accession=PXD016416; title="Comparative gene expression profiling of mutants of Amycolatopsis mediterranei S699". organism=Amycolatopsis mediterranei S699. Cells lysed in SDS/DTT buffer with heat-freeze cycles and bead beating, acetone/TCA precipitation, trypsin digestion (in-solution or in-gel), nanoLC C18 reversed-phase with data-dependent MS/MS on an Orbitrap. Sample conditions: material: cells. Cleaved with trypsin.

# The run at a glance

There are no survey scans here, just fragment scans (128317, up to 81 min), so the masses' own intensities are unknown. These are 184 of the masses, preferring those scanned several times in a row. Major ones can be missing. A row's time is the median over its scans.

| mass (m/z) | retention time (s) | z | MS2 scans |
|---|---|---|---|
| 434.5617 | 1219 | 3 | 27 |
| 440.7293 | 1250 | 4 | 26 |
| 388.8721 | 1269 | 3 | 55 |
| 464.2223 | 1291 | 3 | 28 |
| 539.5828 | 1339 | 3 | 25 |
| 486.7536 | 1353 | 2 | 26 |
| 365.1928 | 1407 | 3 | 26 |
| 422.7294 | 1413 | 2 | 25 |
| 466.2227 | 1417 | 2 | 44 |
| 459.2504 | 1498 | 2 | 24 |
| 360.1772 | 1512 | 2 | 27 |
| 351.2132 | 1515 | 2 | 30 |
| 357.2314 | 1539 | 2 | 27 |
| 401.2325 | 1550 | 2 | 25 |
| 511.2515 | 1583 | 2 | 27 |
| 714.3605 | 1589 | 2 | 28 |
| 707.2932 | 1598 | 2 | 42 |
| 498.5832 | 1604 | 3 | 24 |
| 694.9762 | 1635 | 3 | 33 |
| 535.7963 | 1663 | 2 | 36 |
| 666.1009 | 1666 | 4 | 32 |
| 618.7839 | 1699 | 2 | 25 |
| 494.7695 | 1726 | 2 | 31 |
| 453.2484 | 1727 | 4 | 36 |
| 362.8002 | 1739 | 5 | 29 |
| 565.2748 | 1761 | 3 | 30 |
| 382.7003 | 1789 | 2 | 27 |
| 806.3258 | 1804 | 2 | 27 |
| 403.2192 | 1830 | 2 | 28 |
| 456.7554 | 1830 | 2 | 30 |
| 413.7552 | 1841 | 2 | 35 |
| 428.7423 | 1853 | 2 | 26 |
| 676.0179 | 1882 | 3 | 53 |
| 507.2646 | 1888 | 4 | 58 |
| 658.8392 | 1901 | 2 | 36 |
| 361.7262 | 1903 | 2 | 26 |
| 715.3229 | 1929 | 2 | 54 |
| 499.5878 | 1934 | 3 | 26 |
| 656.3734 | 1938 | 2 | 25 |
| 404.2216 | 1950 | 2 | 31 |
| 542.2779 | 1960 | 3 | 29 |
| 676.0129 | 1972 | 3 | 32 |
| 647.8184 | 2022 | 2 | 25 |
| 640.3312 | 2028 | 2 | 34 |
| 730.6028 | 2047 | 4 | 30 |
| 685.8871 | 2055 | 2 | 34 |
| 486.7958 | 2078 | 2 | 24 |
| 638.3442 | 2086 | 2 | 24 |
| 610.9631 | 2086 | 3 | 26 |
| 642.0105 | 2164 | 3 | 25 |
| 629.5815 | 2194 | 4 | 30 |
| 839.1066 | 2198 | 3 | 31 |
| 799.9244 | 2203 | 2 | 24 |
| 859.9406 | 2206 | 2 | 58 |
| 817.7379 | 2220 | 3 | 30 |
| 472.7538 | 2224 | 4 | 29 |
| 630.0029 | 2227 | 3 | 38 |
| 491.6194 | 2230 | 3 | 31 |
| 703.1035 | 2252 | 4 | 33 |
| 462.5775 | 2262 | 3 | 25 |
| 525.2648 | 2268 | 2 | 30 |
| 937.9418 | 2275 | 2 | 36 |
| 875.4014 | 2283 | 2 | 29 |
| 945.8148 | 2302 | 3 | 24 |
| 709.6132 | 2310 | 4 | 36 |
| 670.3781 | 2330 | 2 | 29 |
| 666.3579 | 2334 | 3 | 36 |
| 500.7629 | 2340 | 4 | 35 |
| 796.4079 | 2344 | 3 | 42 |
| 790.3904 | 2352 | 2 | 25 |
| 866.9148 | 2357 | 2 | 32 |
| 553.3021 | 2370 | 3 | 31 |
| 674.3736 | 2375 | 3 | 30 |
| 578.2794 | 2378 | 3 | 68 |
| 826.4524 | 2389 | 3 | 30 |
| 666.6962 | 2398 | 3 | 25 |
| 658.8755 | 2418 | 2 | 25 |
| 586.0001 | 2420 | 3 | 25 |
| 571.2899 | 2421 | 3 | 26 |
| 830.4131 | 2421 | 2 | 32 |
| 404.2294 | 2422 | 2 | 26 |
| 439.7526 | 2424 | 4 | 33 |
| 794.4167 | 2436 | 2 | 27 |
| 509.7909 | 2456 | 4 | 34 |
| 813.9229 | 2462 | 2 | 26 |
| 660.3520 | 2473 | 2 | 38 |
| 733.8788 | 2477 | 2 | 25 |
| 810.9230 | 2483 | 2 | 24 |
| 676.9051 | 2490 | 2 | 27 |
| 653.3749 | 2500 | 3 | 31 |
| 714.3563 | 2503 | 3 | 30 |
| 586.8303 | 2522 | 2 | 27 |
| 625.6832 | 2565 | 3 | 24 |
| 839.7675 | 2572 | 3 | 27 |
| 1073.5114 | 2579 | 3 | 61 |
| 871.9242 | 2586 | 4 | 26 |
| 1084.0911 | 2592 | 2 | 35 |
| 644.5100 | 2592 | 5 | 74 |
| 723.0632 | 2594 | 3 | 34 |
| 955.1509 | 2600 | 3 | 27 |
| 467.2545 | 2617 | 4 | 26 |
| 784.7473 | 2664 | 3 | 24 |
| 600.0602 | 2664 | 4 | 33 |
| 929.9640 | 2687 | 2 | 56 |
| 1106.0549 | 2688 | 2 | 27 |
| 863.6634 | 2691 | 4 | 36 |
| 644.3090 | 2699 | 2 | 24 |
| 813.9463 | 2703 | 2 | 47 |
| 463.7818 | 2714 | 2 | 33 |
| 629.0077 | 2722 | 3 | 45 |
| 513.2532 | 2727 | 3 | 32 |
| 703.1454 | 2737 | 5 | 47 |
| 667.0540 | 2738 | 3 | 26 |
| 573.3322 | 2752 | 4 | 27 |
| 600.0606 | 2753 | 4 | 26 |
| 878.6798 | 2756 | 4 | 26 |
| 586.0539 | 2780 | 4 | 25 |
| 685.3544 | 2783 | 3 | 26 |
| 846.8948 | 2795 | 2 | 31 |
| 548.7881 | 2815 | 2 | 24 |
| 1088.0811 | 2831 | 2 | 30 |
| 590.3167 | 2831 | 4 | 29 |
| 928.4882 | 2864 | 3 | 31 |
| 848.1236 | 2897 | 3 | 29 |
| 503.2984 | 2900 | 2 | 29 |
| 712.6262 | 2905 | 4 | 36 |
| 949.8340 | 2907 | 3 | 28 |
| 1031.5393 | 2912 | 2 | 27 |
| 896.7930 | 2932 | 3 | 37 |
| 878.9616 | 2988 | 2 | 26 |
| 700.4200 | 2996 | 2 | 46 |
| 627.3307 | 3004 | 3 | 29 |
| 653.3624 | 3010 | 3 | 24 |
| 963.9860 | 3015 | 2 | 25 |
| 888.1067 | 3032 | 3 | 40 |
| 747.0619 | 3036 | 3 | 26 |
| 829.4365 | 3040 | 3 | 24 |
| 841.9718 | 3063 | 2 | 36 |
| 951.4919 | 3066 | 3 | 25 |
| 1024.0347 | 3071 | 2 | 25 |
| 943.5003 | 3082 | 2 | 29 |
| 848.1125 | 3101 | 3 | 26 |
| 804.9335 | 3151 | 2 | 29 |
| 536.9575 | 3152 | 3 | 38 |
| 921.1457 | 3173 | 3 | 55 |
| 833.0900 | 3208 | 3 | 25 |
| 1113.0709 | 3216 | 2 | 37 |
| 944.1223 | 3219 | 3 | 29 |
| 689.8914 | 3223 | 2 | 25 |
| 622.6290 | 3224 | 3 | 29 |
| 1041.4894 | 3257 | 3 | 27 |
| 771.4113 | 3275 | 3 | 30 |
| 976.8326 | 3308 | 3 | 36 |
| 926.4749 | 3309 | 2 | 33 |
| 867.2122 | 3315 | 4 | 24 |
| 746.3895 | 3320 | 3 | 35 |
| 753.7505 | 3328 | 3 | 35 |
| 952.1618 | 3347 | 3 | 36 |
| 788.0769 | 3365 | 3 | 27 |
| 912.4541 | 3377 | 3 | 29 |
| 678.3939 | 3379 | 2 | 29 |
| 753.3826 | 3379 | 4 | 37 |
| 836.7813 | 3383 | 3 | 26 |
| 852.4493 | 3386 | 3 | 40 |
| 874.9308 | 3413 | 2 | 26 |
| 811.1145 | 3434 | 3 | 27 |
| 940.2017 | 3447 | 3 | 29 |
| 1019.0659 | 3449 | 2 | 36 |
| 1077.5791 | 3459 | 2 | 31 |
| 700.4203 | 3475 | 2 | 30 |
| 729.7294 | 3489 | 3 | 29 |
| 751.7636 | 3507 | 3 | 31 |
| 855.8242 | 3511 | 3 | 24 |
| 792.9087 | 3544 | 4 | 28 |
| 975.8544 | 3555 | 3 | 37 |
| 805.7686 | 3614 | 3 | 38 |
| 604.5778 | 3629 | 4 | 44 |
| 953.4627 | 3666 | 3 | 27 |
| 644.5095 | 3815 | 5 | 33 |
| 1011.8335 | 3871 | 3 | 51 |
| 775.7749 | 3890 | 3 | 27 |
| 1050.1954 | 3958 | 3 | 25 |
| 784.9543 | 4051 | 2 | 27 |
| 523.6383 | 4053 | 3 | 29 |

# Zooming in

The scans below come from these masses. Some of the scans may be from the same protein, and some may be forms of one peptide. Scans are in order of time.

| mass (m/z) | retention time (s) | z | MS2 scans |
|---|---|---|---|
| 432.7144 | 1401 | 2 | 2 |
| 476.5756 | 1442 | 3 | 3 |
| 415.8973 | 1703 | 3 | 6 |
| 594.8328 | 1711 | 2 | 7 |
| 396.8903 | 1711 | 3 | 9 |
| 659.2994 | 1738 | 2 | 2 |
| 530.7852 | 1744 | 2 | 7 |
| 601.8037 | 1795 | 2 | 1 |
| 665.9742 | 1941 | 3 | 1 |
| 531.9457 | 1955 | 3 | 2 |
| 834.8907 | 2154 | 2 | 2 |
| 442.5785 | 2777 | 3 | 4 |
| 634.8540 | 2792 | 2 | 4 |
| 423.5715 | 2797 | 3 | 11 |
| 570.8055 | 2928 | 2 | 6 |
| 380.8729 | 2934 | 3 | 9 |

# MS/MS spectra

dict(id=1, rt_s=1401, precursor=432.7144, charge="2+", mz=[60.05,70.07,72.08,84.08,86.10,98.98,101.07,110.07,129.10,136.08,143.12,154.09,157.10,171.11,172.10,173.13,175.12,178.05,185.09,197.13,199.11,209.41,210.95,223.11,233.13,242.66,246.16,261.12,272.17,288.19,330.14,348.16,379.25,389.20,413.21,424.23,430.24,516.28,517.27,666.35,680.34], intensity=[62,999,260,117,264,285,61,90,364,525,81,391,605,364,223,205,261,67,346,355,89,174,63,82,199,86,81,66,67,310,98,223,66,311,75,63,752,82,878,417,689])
Peak annotations:
* 175.12 = y1 +R
* 430.24 = y4 +PAS
* 517.27 = y5 +S
* 680.34 = y6 +Y
* 389.20 = y7^2 +P
* 185.09 = b2 +SP
* 348.16 = b3 +Y
* 413.21 = y4-NH3
* 330.14 = b3-H2O
* 60.05 = a1
* 157.10 = a2
* 233.13 = PY-CO internal
* 261.12 = PY internal
* 70.07 = P immonium
* 136.08 = Y immonium
First choice: SPYSPASR
ID confidence: 99%
Source protein: 4-alpha-glucanotransferase (RAM_13165, A0A9R0NV07)

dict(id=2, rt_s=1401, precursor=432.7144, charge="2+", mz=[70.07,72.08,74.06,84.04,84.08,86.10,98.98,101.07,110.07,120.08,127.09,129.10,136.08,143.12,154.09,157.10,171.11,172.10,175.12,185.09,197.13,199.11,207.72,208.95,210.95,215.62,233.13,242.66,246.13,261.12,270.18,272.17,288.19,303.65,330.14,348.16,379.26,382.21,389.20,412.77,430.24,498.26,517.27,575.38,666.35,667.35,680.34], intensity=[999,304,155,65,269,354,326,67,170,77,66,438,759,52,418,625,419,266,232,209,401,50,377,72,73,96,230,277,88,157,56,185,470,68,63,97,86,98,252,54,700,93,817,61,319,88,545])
The same precursor as scan 1 and at about the same time. The peaks in common include scan 1's b2, b3, y1, y4, y5, y6 and y7^2.
Peak annotations:
* 175.12 = y1 +R
* 430.24 = y4 +PAS
* 215.62 = y4^2
* 517.27 = y5 +S
* 680.34 = y6 +Y
* 389.20 = y7^2 +P
* 185.09 = b2 +SP
* 348.16 = b3 +Y
* 330.14 = b3-H2O
* 157.10 = a2
* 233.13 = PY-CO internal
* 261.12 = PY internal
* 70.07 = P immonium
* 136.08 = Y immonium
First choice: SPYSPASR
ID confidence: 99%
Source protein: 4-alpha-glucanotransferase (RAM_13165, A0A9R0NV07)

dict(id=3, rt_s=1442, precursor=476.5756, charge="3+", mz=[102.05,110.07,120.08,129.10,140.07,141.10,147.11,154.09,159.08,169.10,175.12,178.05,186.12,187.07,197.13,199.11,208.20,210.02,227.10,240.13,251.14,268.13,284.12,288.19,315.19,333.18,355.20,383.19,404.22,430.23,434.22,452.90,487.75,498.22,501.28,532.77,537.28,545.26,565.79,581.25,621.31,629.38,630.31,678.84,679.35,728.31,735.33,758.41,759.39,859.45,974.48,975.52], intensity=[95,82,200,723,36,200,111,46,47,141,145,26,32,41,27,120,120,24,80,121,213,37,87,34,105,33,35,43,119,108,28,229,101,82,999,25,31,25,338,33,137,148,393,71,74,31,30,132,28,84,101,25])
Peak annotations:
* 175.12 = y1 +R
* 404.22 = y4 +SAA
* 501.28 = y5 +P
* 251.14 = y5^2
* 629.38 = y6 +K
* 315.19 = y6^2
* 758.41 = y7 +E
* 859.45 = y8 +T
* 430.23 = y8^2
* 974.48 = y9 +D
* 487.75 = y9^2
* 537.28 = y10^2 +V
* 565.79 = y11^2 +G
* 630.31 = y12^2 +E
* 678.84 = y13^2 +P
* 452.90 = y13^3
* 169.10 = b2 +AP
* 621.31 = y12-H2O^2
* 141.10 = a2
* 159.08 = SA internal
* 187.07 = EG internal
* 199.11 = PE-CO internal
* 227.10 = PE internal
* 284.12 = PEG internal
* 355.20 = EKP internal
* 383.19 = PEGV internal
* 498.22 = PEGVD internal
* 102.05 = E immonium
* 679.35 = y13^2 13C
First choice: APEGVDTEKPSAAR
ID confidence: 99%
Source protein: S-adenosyl methyltransferase (RAM_02985, A0A9R0U607)

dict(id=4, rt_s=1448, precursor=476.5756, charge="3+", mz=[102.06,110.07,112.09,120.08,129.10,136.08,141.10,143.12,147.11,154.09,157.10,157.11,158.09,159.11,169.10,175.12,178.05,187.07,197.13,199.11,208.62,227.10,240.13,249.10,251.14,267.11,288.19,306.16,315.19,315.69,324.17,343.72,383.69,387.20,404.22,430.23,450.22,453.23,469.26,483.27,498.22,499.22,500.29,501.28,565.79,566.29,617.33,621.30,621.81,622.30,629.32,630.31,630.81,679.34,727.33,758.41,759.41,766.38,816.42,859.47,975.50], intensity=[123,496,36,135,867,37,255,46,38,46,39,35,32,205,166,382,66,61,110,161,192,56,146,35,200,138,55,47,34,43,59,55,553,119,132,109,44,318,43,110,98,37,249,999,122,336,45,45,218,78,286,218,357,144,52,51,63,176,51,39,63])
Same precursor as scan 3 and at about the same time. Recurring here: that scan's y1, y4, y5, y5^2, y6^2, y7, y8^2 and y11^2.
Peak annotations:
* 175.12 = y1 +R
* 404.22 = y4 +SAA
* 501.28 = y5 +P
* 251.14 = y5^2
* 315.19 = y6^2 +K
* 758.41 = y7 +E
* 430.23 = y8^2 +T
* 565.79 = y11^2 +GVD
* 169.10 = b2 +AP
* 157.11 = y1-H2O
* 158.09 = y1-NH3
* 387.20 = y4-NH3
* 483.27 = y5-H2O
* 621.30 = y12-H2O^2
* 141.10 = a2
* 498.22 = PEGVD internal
* 102.06 = E immonium
* 112.09 = R-NH3 immonium
First choice: APEGVDTEKPSAAR
ID confidence: 99%
Source protein: S-adenosyl methyltransferase (RAM_02985, A0A9R0U607)

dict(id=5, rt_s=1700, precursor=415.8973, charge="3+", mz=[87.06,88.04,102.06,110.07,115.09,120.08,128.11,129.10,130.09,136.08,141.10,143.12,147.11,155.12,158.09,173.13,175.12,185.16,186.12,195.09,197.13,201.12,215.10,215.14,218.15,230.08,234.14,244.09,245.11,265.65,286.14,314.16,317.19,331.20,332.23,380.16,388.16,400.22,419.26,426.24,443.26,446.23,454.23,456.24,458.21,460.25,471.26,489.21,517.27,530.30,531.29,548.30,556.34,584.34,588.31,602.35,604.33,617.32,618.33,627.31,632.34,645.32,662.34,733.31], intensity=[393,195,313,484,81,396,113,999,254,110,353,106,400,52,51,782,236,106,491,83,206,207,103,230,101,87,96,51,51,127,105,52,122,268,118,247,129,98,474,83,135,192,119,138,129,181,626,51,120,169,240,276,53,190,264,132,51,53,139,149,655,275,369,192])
Peak annotations:
* 147.11 = y1 +K
* 332.23 = y3 +GK
* 419.26 = y4 +S
* 548.30 = y5 +E
* 662.34 = y6 +N
* 186.12 = b1 +(+57.02)-K
* 400.22 = b3 +VD
* 471.26 = b4 +A
* 584.34 = b5 +L
* 129.10 = y1-H2O
* 130.09 = y1-NH3
* 530.30 = y5-H2O
* 265.65 = y5-H2O^2
* 645.32 = y6-NH3
* 454.23 = b4-NH3
* 443.26 = a4
* 286.14 = VDA internal
* 87.06 = N immonium
* 88.04 = D immonium
* 102.06 = E immonium
First choice: (+57.02)-KVDALNESGKK
ID confidence: 60%
Lower-ranked matches: K(+57.02)VDALNESGKK (confidence 10%); something unlisted (confidence 30%)
The fragments leave the site open.
Source protein: Small ribosomal subunit protein uS19 (rpsS, A0A9R0NRB4), if the peptide is right

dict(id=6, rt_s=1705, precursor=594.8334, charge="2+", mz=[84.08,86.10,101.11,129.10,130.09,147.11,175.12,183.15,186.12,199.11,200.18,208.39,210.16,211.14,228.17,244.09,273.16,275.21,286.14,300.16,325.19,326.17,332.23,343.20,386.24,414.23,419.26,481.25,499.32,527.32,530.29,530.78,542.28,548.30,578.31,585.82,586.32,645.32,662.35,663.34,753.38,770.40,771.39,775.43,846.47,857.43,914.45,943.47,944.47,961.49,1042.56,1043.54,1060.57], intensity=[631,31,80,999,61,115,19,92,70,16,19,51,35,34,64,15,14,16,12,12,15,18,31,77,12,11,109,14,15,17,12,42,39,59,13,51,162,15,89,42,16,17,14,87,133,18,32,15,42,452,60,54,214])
Peak annotations:
* 147.11 = y1 +K
* 275.21 = y2 +K
* 332.23 = y3 +G
* 419.26 = y4 +S
* 548.30 = y5 +E
* 662.35 = y6 +N
* 775.43 = y7 +L
* 846.47 = y8 +A
* 961.49 = y9 +D
* 481.25 = y9^2
* 1060.57 = y10 +V
* 530.78 = y10^2
* 228.17 = b2 +KV
* 343.20 = b3 +D
* 414.23 = b4 +A
* 527.32 = b5 +L
* 770.40 = b7 +NE
* 857.43 = b8 +S
* 914.45 = b9 +G
* 1042.56 = b10 +K
* 129.10 = y1-H2O
* 130.09 = y1-NH3
* 530.29 = y5-H2O
* 645.32 = y6-NH3
* 943.47 = y9-H2O
* 944.47 = y9-NH3
* 1043.54 = y10-NH3
* 210.16 = b2-H2O
* 211.14 = b2-NH3
* 325.19 = b3-H2O
* 326.17 = b3-NH3
* 753.38 = b7-NH3
* 101.11 = a1
* 200.18 = a2
* 386.24 = a4
* 499.32 = a5
* 585.82 = prec-H2O^2
* 586.32 = prec-NH3^2
* 186.12 = GK internal
* 244.09 = NE internal
* 273.16 = SGK internal
* 286.14 = VDA internal
* 300.16 = DAL internal
* 84.08 = K-NH3 immonium
* 86.10 = L/I immonium
First choice: KVDALNESGKK
ID confidence: 99%
Source protein: Small ribosomal subunit protein uS19 (rpsS, A0A9R0NRB4)

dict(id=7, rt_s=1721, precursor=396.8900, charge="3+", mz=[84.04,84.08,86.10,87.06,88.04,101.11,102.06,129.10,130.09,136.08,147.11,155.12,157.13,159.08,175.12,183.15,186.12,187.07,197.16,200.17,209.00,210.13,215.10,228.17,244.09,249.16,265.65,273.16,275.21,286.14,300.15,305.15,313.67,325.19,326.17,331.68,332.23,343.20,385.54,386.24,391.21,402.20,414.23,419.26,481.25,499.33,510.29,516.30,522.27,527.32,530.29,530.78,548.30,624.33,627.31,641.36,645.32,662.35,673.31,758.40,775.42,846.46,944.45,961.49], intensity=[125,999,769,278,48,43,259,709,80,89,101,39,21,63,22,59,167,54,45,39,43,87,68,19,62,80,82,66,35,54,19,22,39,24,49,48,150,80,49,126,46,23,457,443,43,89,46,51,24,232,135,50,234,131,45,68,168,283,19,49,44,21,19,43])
The same neutral mass as scan 6, in a different charge state and at about the same time. Recurring here: that scan's y4, y5, y6, y7, y8, y9, y9^2 and y10^2.
Peak annotations:
* 147.11 = y1 +K
* 275.21 = y2 +K
* 332.23 = y3 +G
* 419.26 = y4 +S
* 210.13 = y4^2
* 548.30 = y5 +E
* 662.35 = y6 +N
* 331.68 = y6^2
* 775.42 = y7 +L
* 846.46 = y8 +A
* 961.49 = y9 +D
* 481.25 = y9^2
* 530.78 = y10^2 +V
* 228.17 = b2 +KV
* 343.20 = b3 +D
* 414.23 = b4 +A
* 527.32 = b5 +L
* 641.36 = b6 +N
* 129.10 = y1-H2O
* 130.09 = y1-NH3
* 530.29 = y5-H2O
* 265.65 = y5-H2O^2
* 645.32 = y6-NH3
* 758.40 = y7-NH3
* 522.27 = y10-NH3^2
* 325.19 = b3-H2O
* 326.17 = b3-NH3
* 510.29 = b5-NH3
* 624.33 = b6-NH3
* 101.11 = a1
* 200.17 = a2
* 386.24 = a4
* 391.21 = prec-NH3^3
* 159.08 = DA-CO internal
* 186.12 = GK internal
* 187.07 = DA internal
* 215.10 = VD internal
* 244.09 = NE internal
* 273.16 = SGK internal
* 286.14 = VDA internal
* 300.15 = DAL internal
* 402.20 = ESGK internal
* 84.04 = E-H2O immonium
* 84.08 = K-NH3 immonium
* 86.10 = L/I immonium
* 87.06 = N immonium
* 88.04 = D immonium
* 102.06 = E immonium
First choice: KVDALNESGKK
ID confidence: 99%
Source protein: Small ribosomal subunit protein uS19 (rpsS, A0A9R0NRB4)

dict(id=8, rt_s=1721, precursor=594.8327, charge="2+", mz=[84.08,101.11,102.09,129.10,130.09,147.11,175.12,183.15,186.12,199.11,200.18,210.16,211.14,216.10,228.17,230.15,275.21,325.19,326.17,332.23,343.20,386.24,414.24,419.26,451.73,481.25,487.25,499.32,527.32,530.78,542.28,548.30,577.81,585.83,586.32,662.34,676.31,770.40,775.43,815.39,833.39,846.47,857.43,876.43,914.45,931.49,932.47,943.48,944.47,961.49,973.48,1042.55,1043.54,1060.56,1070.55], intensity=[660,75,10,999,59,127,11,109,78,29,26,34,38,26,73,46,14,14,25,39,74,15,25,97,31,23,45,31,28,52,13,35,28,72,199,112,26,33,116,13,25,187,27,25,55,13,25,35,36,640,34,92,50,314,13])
The same precursor as scan 6 and at about the same time. Recurring here: scan 6's y5, y6, y7, y8, y9, y9^2, y10 and y10^2.
Peak annotations:
* 147.11 = y1 +K
* 275.21 = y2 +K
* 332.23 = y3 +G
* 419.26 = y4 +S
* 548.30 = y5 +E
* 662.34 = y6 +N
* 775.43 = y7 +L
* 846.47 = y8 +A
* 961.49 = y9 +D
* 481.25 = y9^2
* 1060.56 = y10 +V
* 530.78 = y10^2
* 228.17 = b2 +KV
* 343.20 = b3 +D
* 414.24 = b4 +A
* 527.32 = b5 +L
* 770.40 = b7 +NE
* 857.43 = b8 +S
* 914.45 = b9 +G
* 1042.55 = b10 +K
* 129.10 = y1-H2O
* 130.09 = y1-NH3
* 943.48 = y9-H2O
* 944.47 = y9-NH3
* 1043.54 = y10-NH3
* 210.16 = b2-H2O
* 211.14 = b2-NH3
* 325.19 = b3-H2O
* 326.17 = b3-NH3
* 101.11 = a1
* 200.18 = a2
* 386.24 = a4
* 499.32 = a5
* 585.83 = prec-H2O^2
* 586.32 = prec-NH3^2
* 186.12 = GK internal
* 84.08 = K-NH3 immonium
First choice: KVDALNESGKK
ID confidence: 99%
Source protein: Small ribosomal subunit protein uS19 (rpsS, A0A9R0NRB4)

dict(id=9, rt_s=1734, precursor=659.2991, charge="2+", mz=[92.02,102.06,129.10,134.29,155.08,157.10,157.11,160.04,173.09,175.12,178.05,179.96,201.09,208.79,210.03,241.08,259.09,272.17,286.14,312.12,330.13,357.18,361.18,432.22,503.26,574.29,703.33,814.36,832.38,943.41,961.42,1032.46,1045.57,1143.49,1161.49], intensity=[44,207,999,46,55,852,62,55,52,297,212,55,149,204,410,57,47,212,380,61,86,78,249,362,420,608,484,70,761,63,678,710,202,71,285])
Peak annotations:
* 175.12 = y1 +R
* 361.18 = y3 +GE
* 432.22 = y4 +A
* 503.26 = y5 +A
* 574.29 = y6 +A
* 703.33 = y7 +E
* 832.38 = y8 +E
* 961.42 = y9 +E
* 1032.46 = y10 +A
* 1161.49 = y11 +E
* 157.10 = b2 +GV
* 286.14 = b3 +E
* 357.18 = b4 +A
* 1143.49 = b12
* 814.36 = y8-H2O
* 943.41 = y9-H2O
* 129.10 = a2
* 173.09 = EA-CO internal
* 201.09 = EA internal
* 241.08 = EE-H2O internal
* 259.09 = EE internal
* 312.12 = EAE-H2O internal
* 330.13 = EAE internal
* 102.06 = E immonium
First choice: GVEAEEEAAAGER
ID confidence: 99%
Source protein: 4-alpha-glucanotransferase (RAM_13165, A0A9R0NV07)

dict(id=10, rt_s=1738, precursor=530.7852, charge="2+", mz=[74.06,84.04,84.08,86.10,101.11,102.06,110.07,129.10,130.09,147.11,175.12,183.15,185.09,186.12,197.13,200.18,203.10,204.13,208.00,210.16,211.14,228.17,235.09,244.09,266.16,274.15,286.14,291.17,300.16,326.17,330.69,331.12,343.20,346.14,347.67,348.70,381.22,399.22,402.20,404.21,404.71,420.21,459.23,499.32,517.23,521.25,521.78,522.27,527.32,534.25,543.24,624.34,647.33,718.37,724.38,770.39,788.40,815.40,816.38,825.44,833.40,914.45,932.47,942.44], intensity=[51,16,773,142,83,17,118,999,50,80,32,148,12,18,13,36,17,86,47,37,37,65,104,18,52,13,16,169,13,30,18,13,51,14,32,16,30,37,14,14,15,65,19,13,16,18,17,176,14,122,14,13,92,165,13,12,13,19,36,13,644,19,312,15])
Relative to scan 7, the neutral mass is about 128.09 Da lighter. The peaks in common include scan 7's b2, b3, b5 and y1. Moved by the same mass: that scan's y3 to 204.13 (y2 here), y4 to 291.17 (y3 here), y5 to 420.21 (y4 here), y6 to 534.25 (y5 here), y7 to 647.33 (y6 here).
Peak annotations:
* 147.11 = y1 +K
* 204.13 = y2 +G
* 291.17 = y3 +S
* 420.21 = y4 +E
* 534.25 = y5 +N
* 647.33 = y6 +L
* 718.37 = y7 +A
* 833.40 = y8 +D
* 932.47 = y9 +V
* 228.17 = b2 +KV
* 343.20 = b3 +D
* 527.32 = b5 +AL
* 770.39 = b7 +NE
* 914.45 = b9 +SG
* 129.10 = y1-H2O
* 130.09 = y1-NH3
* 186.12 = y2-H2O
* 402.20 = y4-H2O
* 815.40 = y8-H2O
* 210.16 = b2-H2O
* 211.14 = b2-NH3
* 326.17 = b3-NH3
* 101.11 = a1
* 200.18 = a2
* 499.32 = a5
* 521.78 = prec-H2O^2
* 522.27 = prec-NH3^2
* 244.09 = NE internal
* 286.14 = VDA internal
* 300.16 = DAL internal
* 331.12 = NES internal
* 399.22 = VDAL internal
* 84.04 = E-H2O immonium
* 84.08 = K-NH3 immonium
* 86.10 = L/I immonium
* 102.06 = E immonium
First choice: KVDALNESGK
ID confidence: 99%
Source protein: Small ribosomal subunit protein uS19 (rpsS, A0A9R0NRB4)

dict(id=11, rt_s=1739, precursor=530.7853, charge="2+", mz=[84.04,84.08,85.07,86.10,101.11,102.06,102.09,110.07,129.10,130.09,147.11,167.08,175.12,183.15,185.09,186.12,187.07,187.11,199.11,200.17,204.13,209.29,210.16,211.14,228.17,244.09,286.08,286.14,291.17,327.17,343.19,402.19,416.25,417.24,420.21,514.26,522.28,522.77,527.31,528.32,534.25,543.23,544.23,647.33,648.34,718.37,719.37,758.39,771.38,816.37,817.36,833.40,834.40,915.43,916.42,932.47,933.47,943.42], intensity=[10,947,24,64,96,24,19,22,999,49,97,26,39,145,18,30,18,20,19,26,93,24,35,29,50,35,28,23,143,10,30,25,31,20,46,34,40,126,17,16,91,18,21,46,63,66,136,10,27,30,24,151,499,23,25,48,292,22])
The same precursor as scan 10 and at about the same time. Shared peaks include that scan's y2, y3, y4, y5, y6, y7, y8 and y9.
Peak annotations:
* 147.11 = y1 +K
* 204.13 = y2 +G
* 291.17 = y3 +S
* 420.21 = y4 +E
* 534.25 = y5 +N
* 647.33 = y6 +L
* 718.37 = y7 +A
* 833.40 = y8 +D
* 932.47 = y9 +V
* 228.17 = b2 +KV
* 343.19 = b3 +D
* 129.10 = y1-H2O
* 130.09 = y1-NH3
* 186.12 = y2-H2O
* 187.11 = y2-NH3
* 816.37 = y8-NH3
* 915.43 = y9-NH3
* 210.16 = b2-H2O
* 211.14 = b2-NH3
* 101.11 = a1
* 200.17 = a2
* 286.14 = VDA internal
* 84.04 = E-H2O immonium
* 84.08 = K-NH3 immonium
* 86.10 = L/I immonium
* 102.06 = E immonium
First choice: KVDALNESGK
ID confidence: 99%
Source protein: Small ribosomal subunit protein uS19 (rpsS, A0A9R0NRB4)

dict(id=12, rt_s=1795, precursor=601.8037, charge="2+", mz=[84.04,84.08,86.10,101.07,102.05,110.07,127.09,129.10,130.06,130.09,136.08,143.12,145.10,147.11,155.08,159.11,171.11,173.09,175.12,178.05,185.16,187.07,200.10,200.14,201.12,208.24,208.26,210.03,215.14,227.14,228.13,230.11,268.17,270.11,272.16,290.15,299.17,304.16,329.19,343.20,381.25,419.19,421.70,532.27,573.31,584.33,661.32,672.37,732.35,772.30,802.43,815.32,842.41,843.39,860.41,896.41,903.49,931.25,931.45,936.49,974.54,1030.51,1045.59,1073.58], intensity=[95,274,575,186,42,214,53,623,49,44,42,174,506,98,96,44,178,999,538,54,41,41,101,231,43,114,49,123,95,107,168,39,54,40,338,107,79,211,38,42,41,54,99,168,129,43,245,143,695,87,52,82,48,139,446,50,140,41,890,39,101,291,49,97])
Peak annotations:
* 175.12 = y1 +R
* 290.15 = y2 +D
* 419.19 = y3 +E
* 532.27 = y4 +L
* 661.32 = y5 +E
* 732.35 = y6 +A
* 860.41 = y7 +Q
* 931.45 = y8 +A
* 1030.51 = y9 +V
* 173.09 = b2 +TA
* 272.16 = b3 +V
* 343.20 = b4 +A
* 842.41 = y7-H2O
* 843.39 = y7-NH3
* 421.70 = y7-H2O^2
* 155.08 = b2-H2O
* 145.10 = a2
* 143.12 = AV-CO internal
* 171.11 = AV internal
* 200.10 = AQ internal
* 299.17 = VAQ internal
* 84.04 = E-H2O immonium
* 86.10 = L/I immonium
* 101.07 = Q immonium
* 102.05 = E immonium
First choice: TAVAQAELEDR
ID confidence: 99%
Source protein: Valine--tRNA ligase (valS, A0A9R0U7S5)

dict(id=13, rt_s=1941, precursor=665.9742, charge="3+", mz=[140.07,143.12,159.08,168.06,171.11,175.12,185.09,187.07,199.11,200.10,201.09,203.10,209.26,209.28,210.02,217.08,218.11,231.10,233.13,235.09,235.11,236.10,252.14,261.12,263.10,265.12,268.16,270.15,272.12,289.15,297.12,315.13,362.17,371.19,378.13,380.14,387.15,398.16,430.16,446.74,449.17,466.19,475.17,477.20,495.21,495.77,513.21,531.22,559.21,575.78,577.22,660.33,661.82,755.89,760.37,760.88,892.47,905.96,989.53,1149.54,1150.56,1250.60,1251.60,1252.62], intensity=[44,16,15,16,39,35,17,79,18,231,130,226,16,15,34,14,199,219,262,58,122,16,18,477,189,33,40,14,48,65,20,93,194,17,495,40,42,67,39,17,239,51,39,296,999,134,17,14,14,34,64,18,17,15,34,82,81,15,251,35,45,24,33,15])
Peak annotations: none made
First choice: not identified

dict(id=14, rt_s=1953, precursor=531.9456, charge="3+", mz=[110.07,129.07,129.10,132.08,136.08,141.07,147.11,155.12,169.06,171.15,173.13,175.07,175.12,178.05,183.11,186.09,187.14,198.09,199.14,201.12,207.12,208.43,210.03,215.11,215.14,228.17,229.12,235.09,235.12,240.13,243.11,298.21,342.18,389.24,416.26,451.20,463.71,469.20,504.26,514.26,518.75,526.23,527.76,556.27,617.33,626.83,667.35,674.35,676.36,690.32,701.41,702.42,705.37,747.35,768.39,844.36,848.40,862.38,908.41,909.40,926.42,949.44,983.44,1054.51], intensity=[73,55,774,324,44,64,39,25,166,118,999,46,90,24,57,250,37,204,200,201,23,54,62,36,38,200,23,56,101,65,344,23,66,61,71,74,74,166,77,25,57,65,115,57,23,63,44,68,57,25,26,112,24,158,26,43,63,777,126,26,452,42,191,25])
Peak annotations: none made
First choice: no reliable match

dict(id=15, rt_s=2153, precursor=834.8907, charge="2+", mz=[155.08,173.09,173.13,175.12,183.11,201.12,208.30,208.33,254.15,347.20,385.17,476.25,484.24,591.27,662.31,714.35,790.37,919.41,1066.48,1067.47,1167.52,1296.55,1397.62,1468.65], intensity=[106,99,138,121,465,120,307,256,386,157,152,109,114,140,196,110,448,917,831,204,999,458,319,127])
Peak annotations:
* 175.12 = y1 +R
* 347.20 = y3 +AT
* 476.25 = y4 +E
* 591.27 = y5 +D
* 662.31 = y6 +A
* 790.37 = y7 +Q
* 919.41 = y8 +E
* 1066.48 = y9 +F
* 1167.52 = y10 +T
* 1296.55 = y11 +E
* 1397.62 = y12 +T
* 1468.65 = y13 +A
* 201.12 = b2 +VT
* 183.11 = b2-H2O
* 254.15 = b3-H2O
* 484.24 = b5-H2O
* 173.13 = a2
* 155.08 = TA-H2O internal
* 173.09 = TA internal
First choice: VTATETFEQADEATR
ID confidence: 99%
Source protein: 4-alpha-glucanotransferase (RAM_13165, A0A9R0NV07)

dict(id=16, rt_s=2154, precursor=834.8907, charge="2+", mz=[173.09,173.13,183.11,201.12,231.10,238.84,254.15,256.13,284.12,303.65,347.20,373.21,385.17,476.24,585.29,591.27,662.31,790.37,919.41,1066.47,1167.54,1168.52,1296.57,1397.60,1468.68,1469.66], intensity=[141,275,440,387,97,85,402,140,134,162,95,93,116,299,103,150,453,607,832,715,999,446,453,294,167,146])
The same precursor as scan 15 and at about the same time. Shared peaks include that scan's y6, y7, y8, y9, y10, y11, y12 and y13.
Peak annotations:
* 347.20 = y3 +ATR
* 476.24 = y4 +E
* 591.27 = y5 +D
* 662.31 = y6 +A
* 790.37 = y7 +Q
* 919.41 = y8 +E
* 1066.47 = y9 +F
* 1167.54 = y10 +T
* 1296.57 = y11 +E
* 1397.60 = y12 +T
* 1468.68 = y13 +A
* 201.12 = b2 +VT
* 373.21 = b4 +AT
* 183.11 = b2-H2O
* 254.15 = b3-H2O
* 585.29 = b6-H2O
* 173.13 = a2
* 173.09 = TA internal
* 231.10 = TE internal
First choice: VTATETFEQADEATR
ID confidence: 99%
Source protein: 4-alpha-glucanotransferase (RAM_13165, A0A9R0NV07)

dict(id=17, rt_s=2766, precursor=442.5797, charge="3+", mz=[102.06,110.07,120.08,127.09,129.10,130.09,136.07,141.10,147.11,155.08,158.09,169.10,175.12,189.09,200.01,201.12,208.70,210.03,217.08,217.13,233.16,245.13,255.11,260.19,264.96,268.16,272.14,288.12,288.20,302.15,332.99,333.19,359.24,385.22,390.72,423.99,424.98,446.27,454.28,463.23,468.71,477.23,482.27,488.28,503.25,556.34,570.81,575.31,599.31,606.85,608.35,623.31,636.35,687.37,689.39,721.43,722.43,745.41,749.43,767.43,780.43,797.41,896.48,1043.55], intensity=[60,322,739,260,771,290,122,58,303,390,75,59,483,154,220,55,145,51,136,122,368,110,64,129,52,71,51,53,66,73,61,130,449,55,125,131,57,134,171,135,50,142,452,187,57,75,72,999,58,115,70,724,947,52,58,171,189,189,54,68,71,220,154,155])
Peak annotations:
* 147.11 = y1 +K
* 260.19 = y2 +L
* 797.41 = y6
* 896.48 = y7 +V
* 1043.55 = y8 +F
* 570.81 = y9^2 +P
* 599.31 = y10^2 +G
* 477.23 = b8^2
* 129.10 = y1-H2O
* 130.09 = y1-NH3
* 333.19 = y5-NH3^2
* 169.10 = b2-NH3
* 468.71 = b8-NH3^2
* 302.15 = GPF internal
* 110.07 = H immonium
* 120.08 = F immonium
First choice: KGPFVDDH(+57.02)LLK
ID confidence: 30%
Lower-ranked matches: KGPFVD(+57.02)DHLLK (confidence 20%); KGPFVDD(+57.02)HLLK (confidence 20%); something unlisted (confidence 30%)
The fragments leave the site open.
Source protein: Small ribosomal subunit protein uS19 (rpsS, A0A9R0NRB4), if the peptide is right

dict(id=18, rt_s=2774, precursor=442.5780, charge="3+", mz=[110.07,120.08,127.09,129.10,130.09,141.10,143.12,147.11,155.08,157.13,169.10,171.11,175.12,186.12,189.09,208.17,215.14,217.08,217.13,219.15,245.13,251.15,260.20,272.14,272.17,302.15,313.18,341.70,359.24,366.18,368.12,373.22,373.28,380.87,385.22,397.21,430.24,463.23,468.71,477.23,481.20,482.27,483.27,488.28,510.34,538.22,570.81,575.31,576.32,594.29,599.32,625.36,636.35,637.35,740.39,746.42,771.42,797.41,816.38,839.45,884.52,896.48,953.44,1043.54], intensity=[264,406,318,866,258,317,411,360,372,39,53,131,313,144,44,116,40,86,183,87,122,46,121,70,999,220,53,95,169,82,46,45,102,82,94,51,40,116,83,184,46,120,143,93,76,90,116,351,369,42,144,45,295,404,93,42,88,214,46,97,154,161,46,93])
Peak annotations:
* 147.11 = y1 +K
* 260.20 = y2 +L
* 373.28 = y3 +L
* 510.34 = y4 +H
* 625.36 = y5 +D
* 313.18 = y5^2
* 797.41 = y6 +D(+57.02)
* 896.48 = y7 +V
* 1043.54 = y8 +F
* 570.81 = y9^2 +P
* 380.87 = y9^3
* 599.32 = y10^2 +G
* 186.12 = b2 +KG
* 430.24 = b4 +PF
* 816.38 = b7 +VD(+57.02)D
* 953.44 = b8 +H
* 477.23 = b8^2
* 129.10 = y1-H2O
* 130.09 = y1-NH3
* 169.10 = b2-NH3
* 468.71 = b8-NH3^2
* 302.15 = GPF internal
* 366.18 = DHL internal
* 110.07 = H immonium
* 120.08 = F immonium
First choice: KGPFVD(+57.02)DHLLK
ID confidence: 70%
Lower-ranked matches: KGPFVDD(+57.02)HLLK (confidence 5%); something unlisted (confidence 25%)
The fragments leave the site open.
Source protein: Small ribosomal subunit protein uS19 (rpsS, A0A9R0NRB4), if the peptide is right

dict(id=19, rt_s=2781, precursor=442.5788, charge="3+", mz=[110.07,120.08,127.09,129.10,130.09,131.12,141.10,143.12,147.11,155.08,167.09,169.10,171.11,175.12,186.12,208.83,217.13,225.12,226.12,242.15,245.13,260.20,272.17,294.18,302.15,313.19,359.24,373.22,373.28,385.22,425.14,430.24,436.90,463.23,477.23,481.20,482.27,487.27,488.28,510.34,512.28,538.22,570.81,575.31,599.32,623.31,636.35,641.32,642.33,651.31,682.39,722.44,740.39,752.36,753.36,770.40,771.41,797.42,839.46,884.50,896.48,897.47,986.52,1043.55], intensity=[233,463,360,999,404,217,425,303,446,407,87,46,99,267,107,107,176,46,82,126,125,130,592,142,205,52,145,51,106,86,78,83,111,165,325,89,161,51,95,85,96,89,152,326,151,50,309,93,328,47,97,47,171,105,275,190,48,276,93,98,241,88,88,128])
Peak annotations:
* 147.11 = y1 +K
* 260.20 = y2 +L
* 373.28 = y3 +L
* 510.34 = y4 +H
* 682.39 = y5 +D(+57.02)
* 797.42 = y6 +D
* 896.48 = y7 +V
* 1043.55 = y8 +F
* 570.81 = y9^2 +P
* 599.32 = y10^2 +G
* 186.12 = b2 +KG
* 430.24 = b4 +PF
* 477.23 = b8^2
* 129.10 = y1-H2O
* 130.09 = y1-NH3
* 169.10 = b2-NH3
* 436.90 = prec-NH3^3
* 302.15 = GPF internal
* 425.14 = DD(+57.02)H internal
* 538.22 = DD(+57.02)HL internal
* 110.07 = H immonium
* 120.08 = F immonium
First choice: KGPFVDD(+57.02)HLLK
ID confidence: 55%
Lower-ranked matches: KGPFVD(+57.02)DHLLK (confidence 10%); KGPFVDDH(+57.02)LLK (confidence 5%); something unlisted (confidence 30%)
The fragments leave the site open.
Source protein: Small ribosomal subunit protein uS19 (rpsS, A0A9R0NRB4), if the peptide is right

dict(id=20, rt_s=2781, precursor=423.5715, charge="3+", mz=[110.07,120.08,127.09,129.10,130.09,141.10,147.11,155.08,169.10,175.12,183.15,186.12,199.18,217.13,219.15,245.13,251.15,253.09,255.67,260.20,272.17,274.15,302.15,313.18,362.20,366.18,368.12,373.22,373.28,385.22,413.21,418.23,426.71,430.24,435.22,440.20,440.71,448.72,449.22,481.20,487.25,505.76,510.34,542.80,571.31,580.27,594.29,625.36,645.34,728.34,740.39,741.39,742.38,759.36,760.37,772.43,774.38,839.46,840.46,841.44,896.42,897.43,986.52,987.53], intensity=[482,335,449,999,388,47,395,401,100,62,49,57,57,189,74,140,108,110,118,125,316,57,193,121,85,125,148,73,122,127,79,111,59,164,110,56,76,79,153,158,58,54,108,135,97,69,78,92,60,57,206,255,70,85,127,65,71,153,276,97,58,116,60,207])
Peak annotations:
* 147.11 = y1 +K
* 260.20 = y2 +L
* 373.28 = y3 +L
* 510.34 = y4 +H
* 255.67 = y4^2
* 625.36 = y5 +D
* 313.18 = y5^2
* 740.39 = y6 +D
* 839.46 = y7 +V
* 986.52 = y8 +F
* 186.12 = b2 +KG
* 430.24 = b4 +PF
* 759.36 = b7 +VDD
* 896.42 = b8 +H
* 448.72 = b8^2
* 129.10 = y1-H2O
* 130.09 = y1-NH3
* 169.10 = b2-NH3
* 413.21 = b4-NH3
* 440.20 = b8-NH3^2
* 302.15 = GPF internal
* 366.18 = DHL internal
* 368.12 = DDH internal
* 481.20 = DDHL internal
* 110.07 = H immonium
* 120.08 = F immonium
First choice: KGPFVDDHLLK
ID confidence: 99%
Source protein: Small ribosomal subunit protein uS19 (rpsS, A0A9R0NRB4)

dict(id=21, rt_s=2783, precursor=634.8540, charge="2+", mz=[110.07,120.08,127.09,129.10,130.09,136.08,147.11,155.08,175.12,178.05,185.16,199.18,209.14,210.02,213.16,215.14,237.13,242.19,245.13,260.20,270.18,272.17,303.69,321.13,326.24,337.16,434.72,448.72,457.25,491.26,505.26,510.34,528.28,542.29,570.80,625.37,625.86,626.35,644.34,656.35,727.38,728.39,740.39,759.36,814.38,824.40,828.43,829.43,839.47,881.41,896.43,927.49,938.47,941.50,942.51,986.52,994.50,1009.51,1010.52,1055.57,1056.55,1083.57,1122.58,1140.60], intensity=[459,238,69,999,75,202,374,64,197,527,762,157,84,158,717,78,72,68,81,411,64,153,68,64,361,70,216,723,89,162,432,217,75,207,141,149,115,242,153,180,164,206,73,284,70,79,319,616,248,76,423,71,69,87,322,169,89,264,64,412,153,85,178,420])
Same neutral mass as scan 20, at another charge and at about the same time. Shared peaks include that scan's b8^2, y1, y2, y4, y5, y6, y7 and y8.
Peak annotations:
* 147.11 = y1 +K
* 260.20 = y2 +L
* 510.34 = y4 +HL
* 625.37 = y5 +D
* 740.39 = y6 +D
* 839.47 = y7 +V
* 986.52 = y8 +F
* 1083.57 = y9 +P
* 542.29 = y9^2
* 1140.60 = y10 +G
* 570.80 = y10^2
* 644.34 = b6
* 759.36 = b7 +D
* 896.43 = b8 +H
* 448.72 = b8^2
* 1009.51 = b9 +L
* 505.26 = b9^2
* 1122.58 = b10 +L
* 129.10 = y1-H2O
* 130.09 = y1-NH3
* 242.19 = y2-H2O
* 625.86 = prec-H2O^2
* 127.09 = GP-CO internal
* 155.08 = GP internal
* 245.13 = PF internal
* 110.07 = H immonium
* 120.08 = F immonium
First choice: KGPFVDDHLLK
ID confidence: 99%
Source protein: Small ribosomal subunit protein uS19 (rpsS, A0A9R0NRB4)

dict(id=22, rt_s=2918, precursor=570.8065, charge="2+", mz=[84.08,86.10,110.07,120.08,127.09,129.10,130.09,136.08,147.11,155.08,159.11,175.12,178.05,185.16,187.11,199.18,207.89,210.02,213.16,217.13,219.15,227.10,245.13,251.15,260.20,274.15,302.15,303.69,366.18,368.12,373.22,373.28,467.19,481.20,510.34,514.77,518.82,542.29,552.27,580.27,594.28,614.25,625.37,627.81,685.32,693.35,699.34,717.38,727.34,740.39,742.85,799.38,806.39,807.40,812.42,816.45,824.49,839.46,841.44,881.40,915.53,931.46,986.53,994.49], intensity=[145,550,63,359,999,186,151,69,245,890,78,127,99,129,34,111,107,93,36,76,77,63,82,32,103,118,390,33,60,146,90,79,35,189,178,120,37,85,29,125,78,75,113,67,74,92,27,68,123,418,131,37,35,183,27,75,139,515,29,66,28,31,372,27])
Relative to scan 20, the neutral mass is about 128.09 Da lighter. The peaks in common include that scan's y1, y2, y3, y4, y5, y6, y7 and y8. Shifted by that mass: scan 20's b4 to 302.15 (b3 here).
Peak annotations:
* 147.11 = y1 +K
* 260.20 = y2 +L
* 373.28 = y3 +L
* 510.34 = y4 +H
* 625.37 = y5 +D
* 740.39 = y6 +D
* 839.46 = y7 +V
* 986.53 = y8 +F
* 542.29 = y9^2 +P
* 155.08 = b2 +GP
* 302.15 = b3 +F
* 994.49 = b9
* 129.10 = y1-H2O
* 130.09 = y1-NH3
* 127.09 = a2
* 274.15 = a3
* 217.13 = PF-CO internal
* 245.13 = PF internal
* 251.15 = HL internal
* 366.18 = DHL internal
* 368.12 = DDH internal
* 467.19 = VDDH internal
* 481.20 = DDHL internal
* 84.08 = K-NH3 immonium
* 86.10 = L/I immonium
* 110.07 = H immonium
* 120.08 = F immonium
First choice: GPFVDDHLLK
ID confidence: 99%
Source protein: Small ribosomal subunit protein uS19 (rpsS, A0A9R0NRB4)

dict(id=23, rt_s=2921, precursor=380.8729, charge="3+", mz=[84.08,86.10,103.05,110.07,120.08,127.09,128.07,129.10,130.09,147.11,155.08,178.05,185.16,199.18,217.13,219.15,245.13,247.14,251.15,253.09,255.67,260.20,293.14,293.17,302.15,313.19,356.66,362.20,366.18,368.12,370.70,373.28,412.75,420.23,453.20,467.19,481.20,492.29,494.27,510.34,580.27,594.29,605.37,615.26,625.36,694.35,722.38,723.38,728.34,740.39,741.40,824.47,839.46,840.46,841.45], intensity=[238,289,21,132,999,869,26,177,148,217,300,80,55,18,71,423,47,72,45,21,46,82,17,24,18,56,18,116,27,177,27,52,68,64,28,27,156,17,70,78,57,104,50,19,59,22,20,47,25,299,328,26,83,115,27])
The same neutral mass as scan 22, in a different charge state and at about the same time. Shared peaks include that scan's b3, y1, y2, y3, y4, y5, y6 and y7.
Peak annotations:
* 147.11 = y1 +K
* 260.20 = y2 +L
* 373.28 = y3 +L
* 510.34 = y4 +H
* 255.67 = y4^2
* 625.36 = y5 +D
* 313.19 = y5^2
* 740.39 = y6 +D
* 370.70 = y6^2
* 839.46 = y7 +V
* 420.23 = y7^2
* 155.08 = b2 +GP
* 302.15 = b3 +F
* 129.10 = y1-H2O
* 130.09 = y1-NH3
* 722.38 = y6-H2O
* 127.09 = a2
* 217.13 = PF-CO internal
* 219.15 = FV-CO internal
* 245.13 = PF internal
* 247.14 = FV internal
* 251.15 = HL internal
* 253.09 = DH internal
* 366.18 = DHL internal
* 368.12 = DDH internal
* 467.19 = VDDH internal
* 481.20 = DDHL internal
* 84.08 = K-NH3 immonium
* 86.10 = L/I immonium
* 110.07 = H immonium
* 120.08 = F immonium
First choice: GPFVDDHLLK
ID confidence: 99%
Source protein: Small ribosomal subunit protein uS19 (rpsS, A0A9R0NRB4)

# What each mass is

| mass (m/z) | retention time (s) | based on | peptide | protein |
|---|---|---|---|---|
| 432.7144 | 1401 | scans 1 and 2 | SPYSPASR | 4-alpha-glucanotransferase (A0A9R0NV07) |
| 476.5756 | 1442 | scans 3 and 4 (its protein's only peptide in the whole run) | APEGVDTEKPSAAR | S-adenosyl methyltransferase (A0A9R0U607) (rests on one peptide) |
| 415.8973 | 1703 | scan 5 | (+57.02)-KVDALNESGKK (uncertain) | rpsS, if the peptide is right |
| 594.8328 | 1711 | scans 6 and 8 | KVDALNESGKK | rpsS |
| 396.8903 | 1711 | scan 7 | KVDALNESGKK | rpsS |
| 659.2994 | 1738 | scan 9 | GVEAEEEAAAGER | 4-alpha-glucanotransferase (A0A9R0NV07) |
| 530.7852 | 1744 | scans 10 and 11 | KVDALNESGK | rpsS |
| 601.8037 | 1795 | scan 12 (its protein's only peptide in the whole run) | TAVAQAELEDR | valS (rests on one peptide) |
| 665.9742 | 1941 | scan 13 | unknown | - |
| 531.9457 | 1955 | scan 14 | unknown | - |
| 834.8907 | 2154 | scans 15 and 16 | VTATETFEQADEATR | 4-alpha-glucanotransferase (A0A9R0NV07) |
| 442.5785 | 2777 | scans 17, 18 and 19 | KGPFVD(+57.02)DHLLK (uncertain) | rpsS, if the peptide is right |
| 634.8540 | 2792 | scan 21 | KGPFVDDHLLK | rpsS |
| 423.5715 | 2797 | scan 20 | KGPFVDDHLLK | rpsS |
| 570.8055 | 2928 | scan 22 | GPFVDDHLLK | rpsS |
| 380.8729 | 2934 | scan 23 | GPFVDDHLLK | rpsS |

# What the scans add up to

- Scans 1, 2, 9, 15 and 16: 3 peptides of 4-alpha-glucanotransferase (RAM_13165, A0A9R0NV07). These scans cover residues 194-201, 211-225 and 548-560 of its 651 residues.
- Scans 6, 7, 8, 10, 11, 20, 21, 22 and 23: 4 peptides of Small ribosomal subunit protein uS19 (rpsS, A0A9R0NRB4). These scans cover residues 7-28 of its 93 residues. Scans 5, 17, 18 and 19 may belong here too.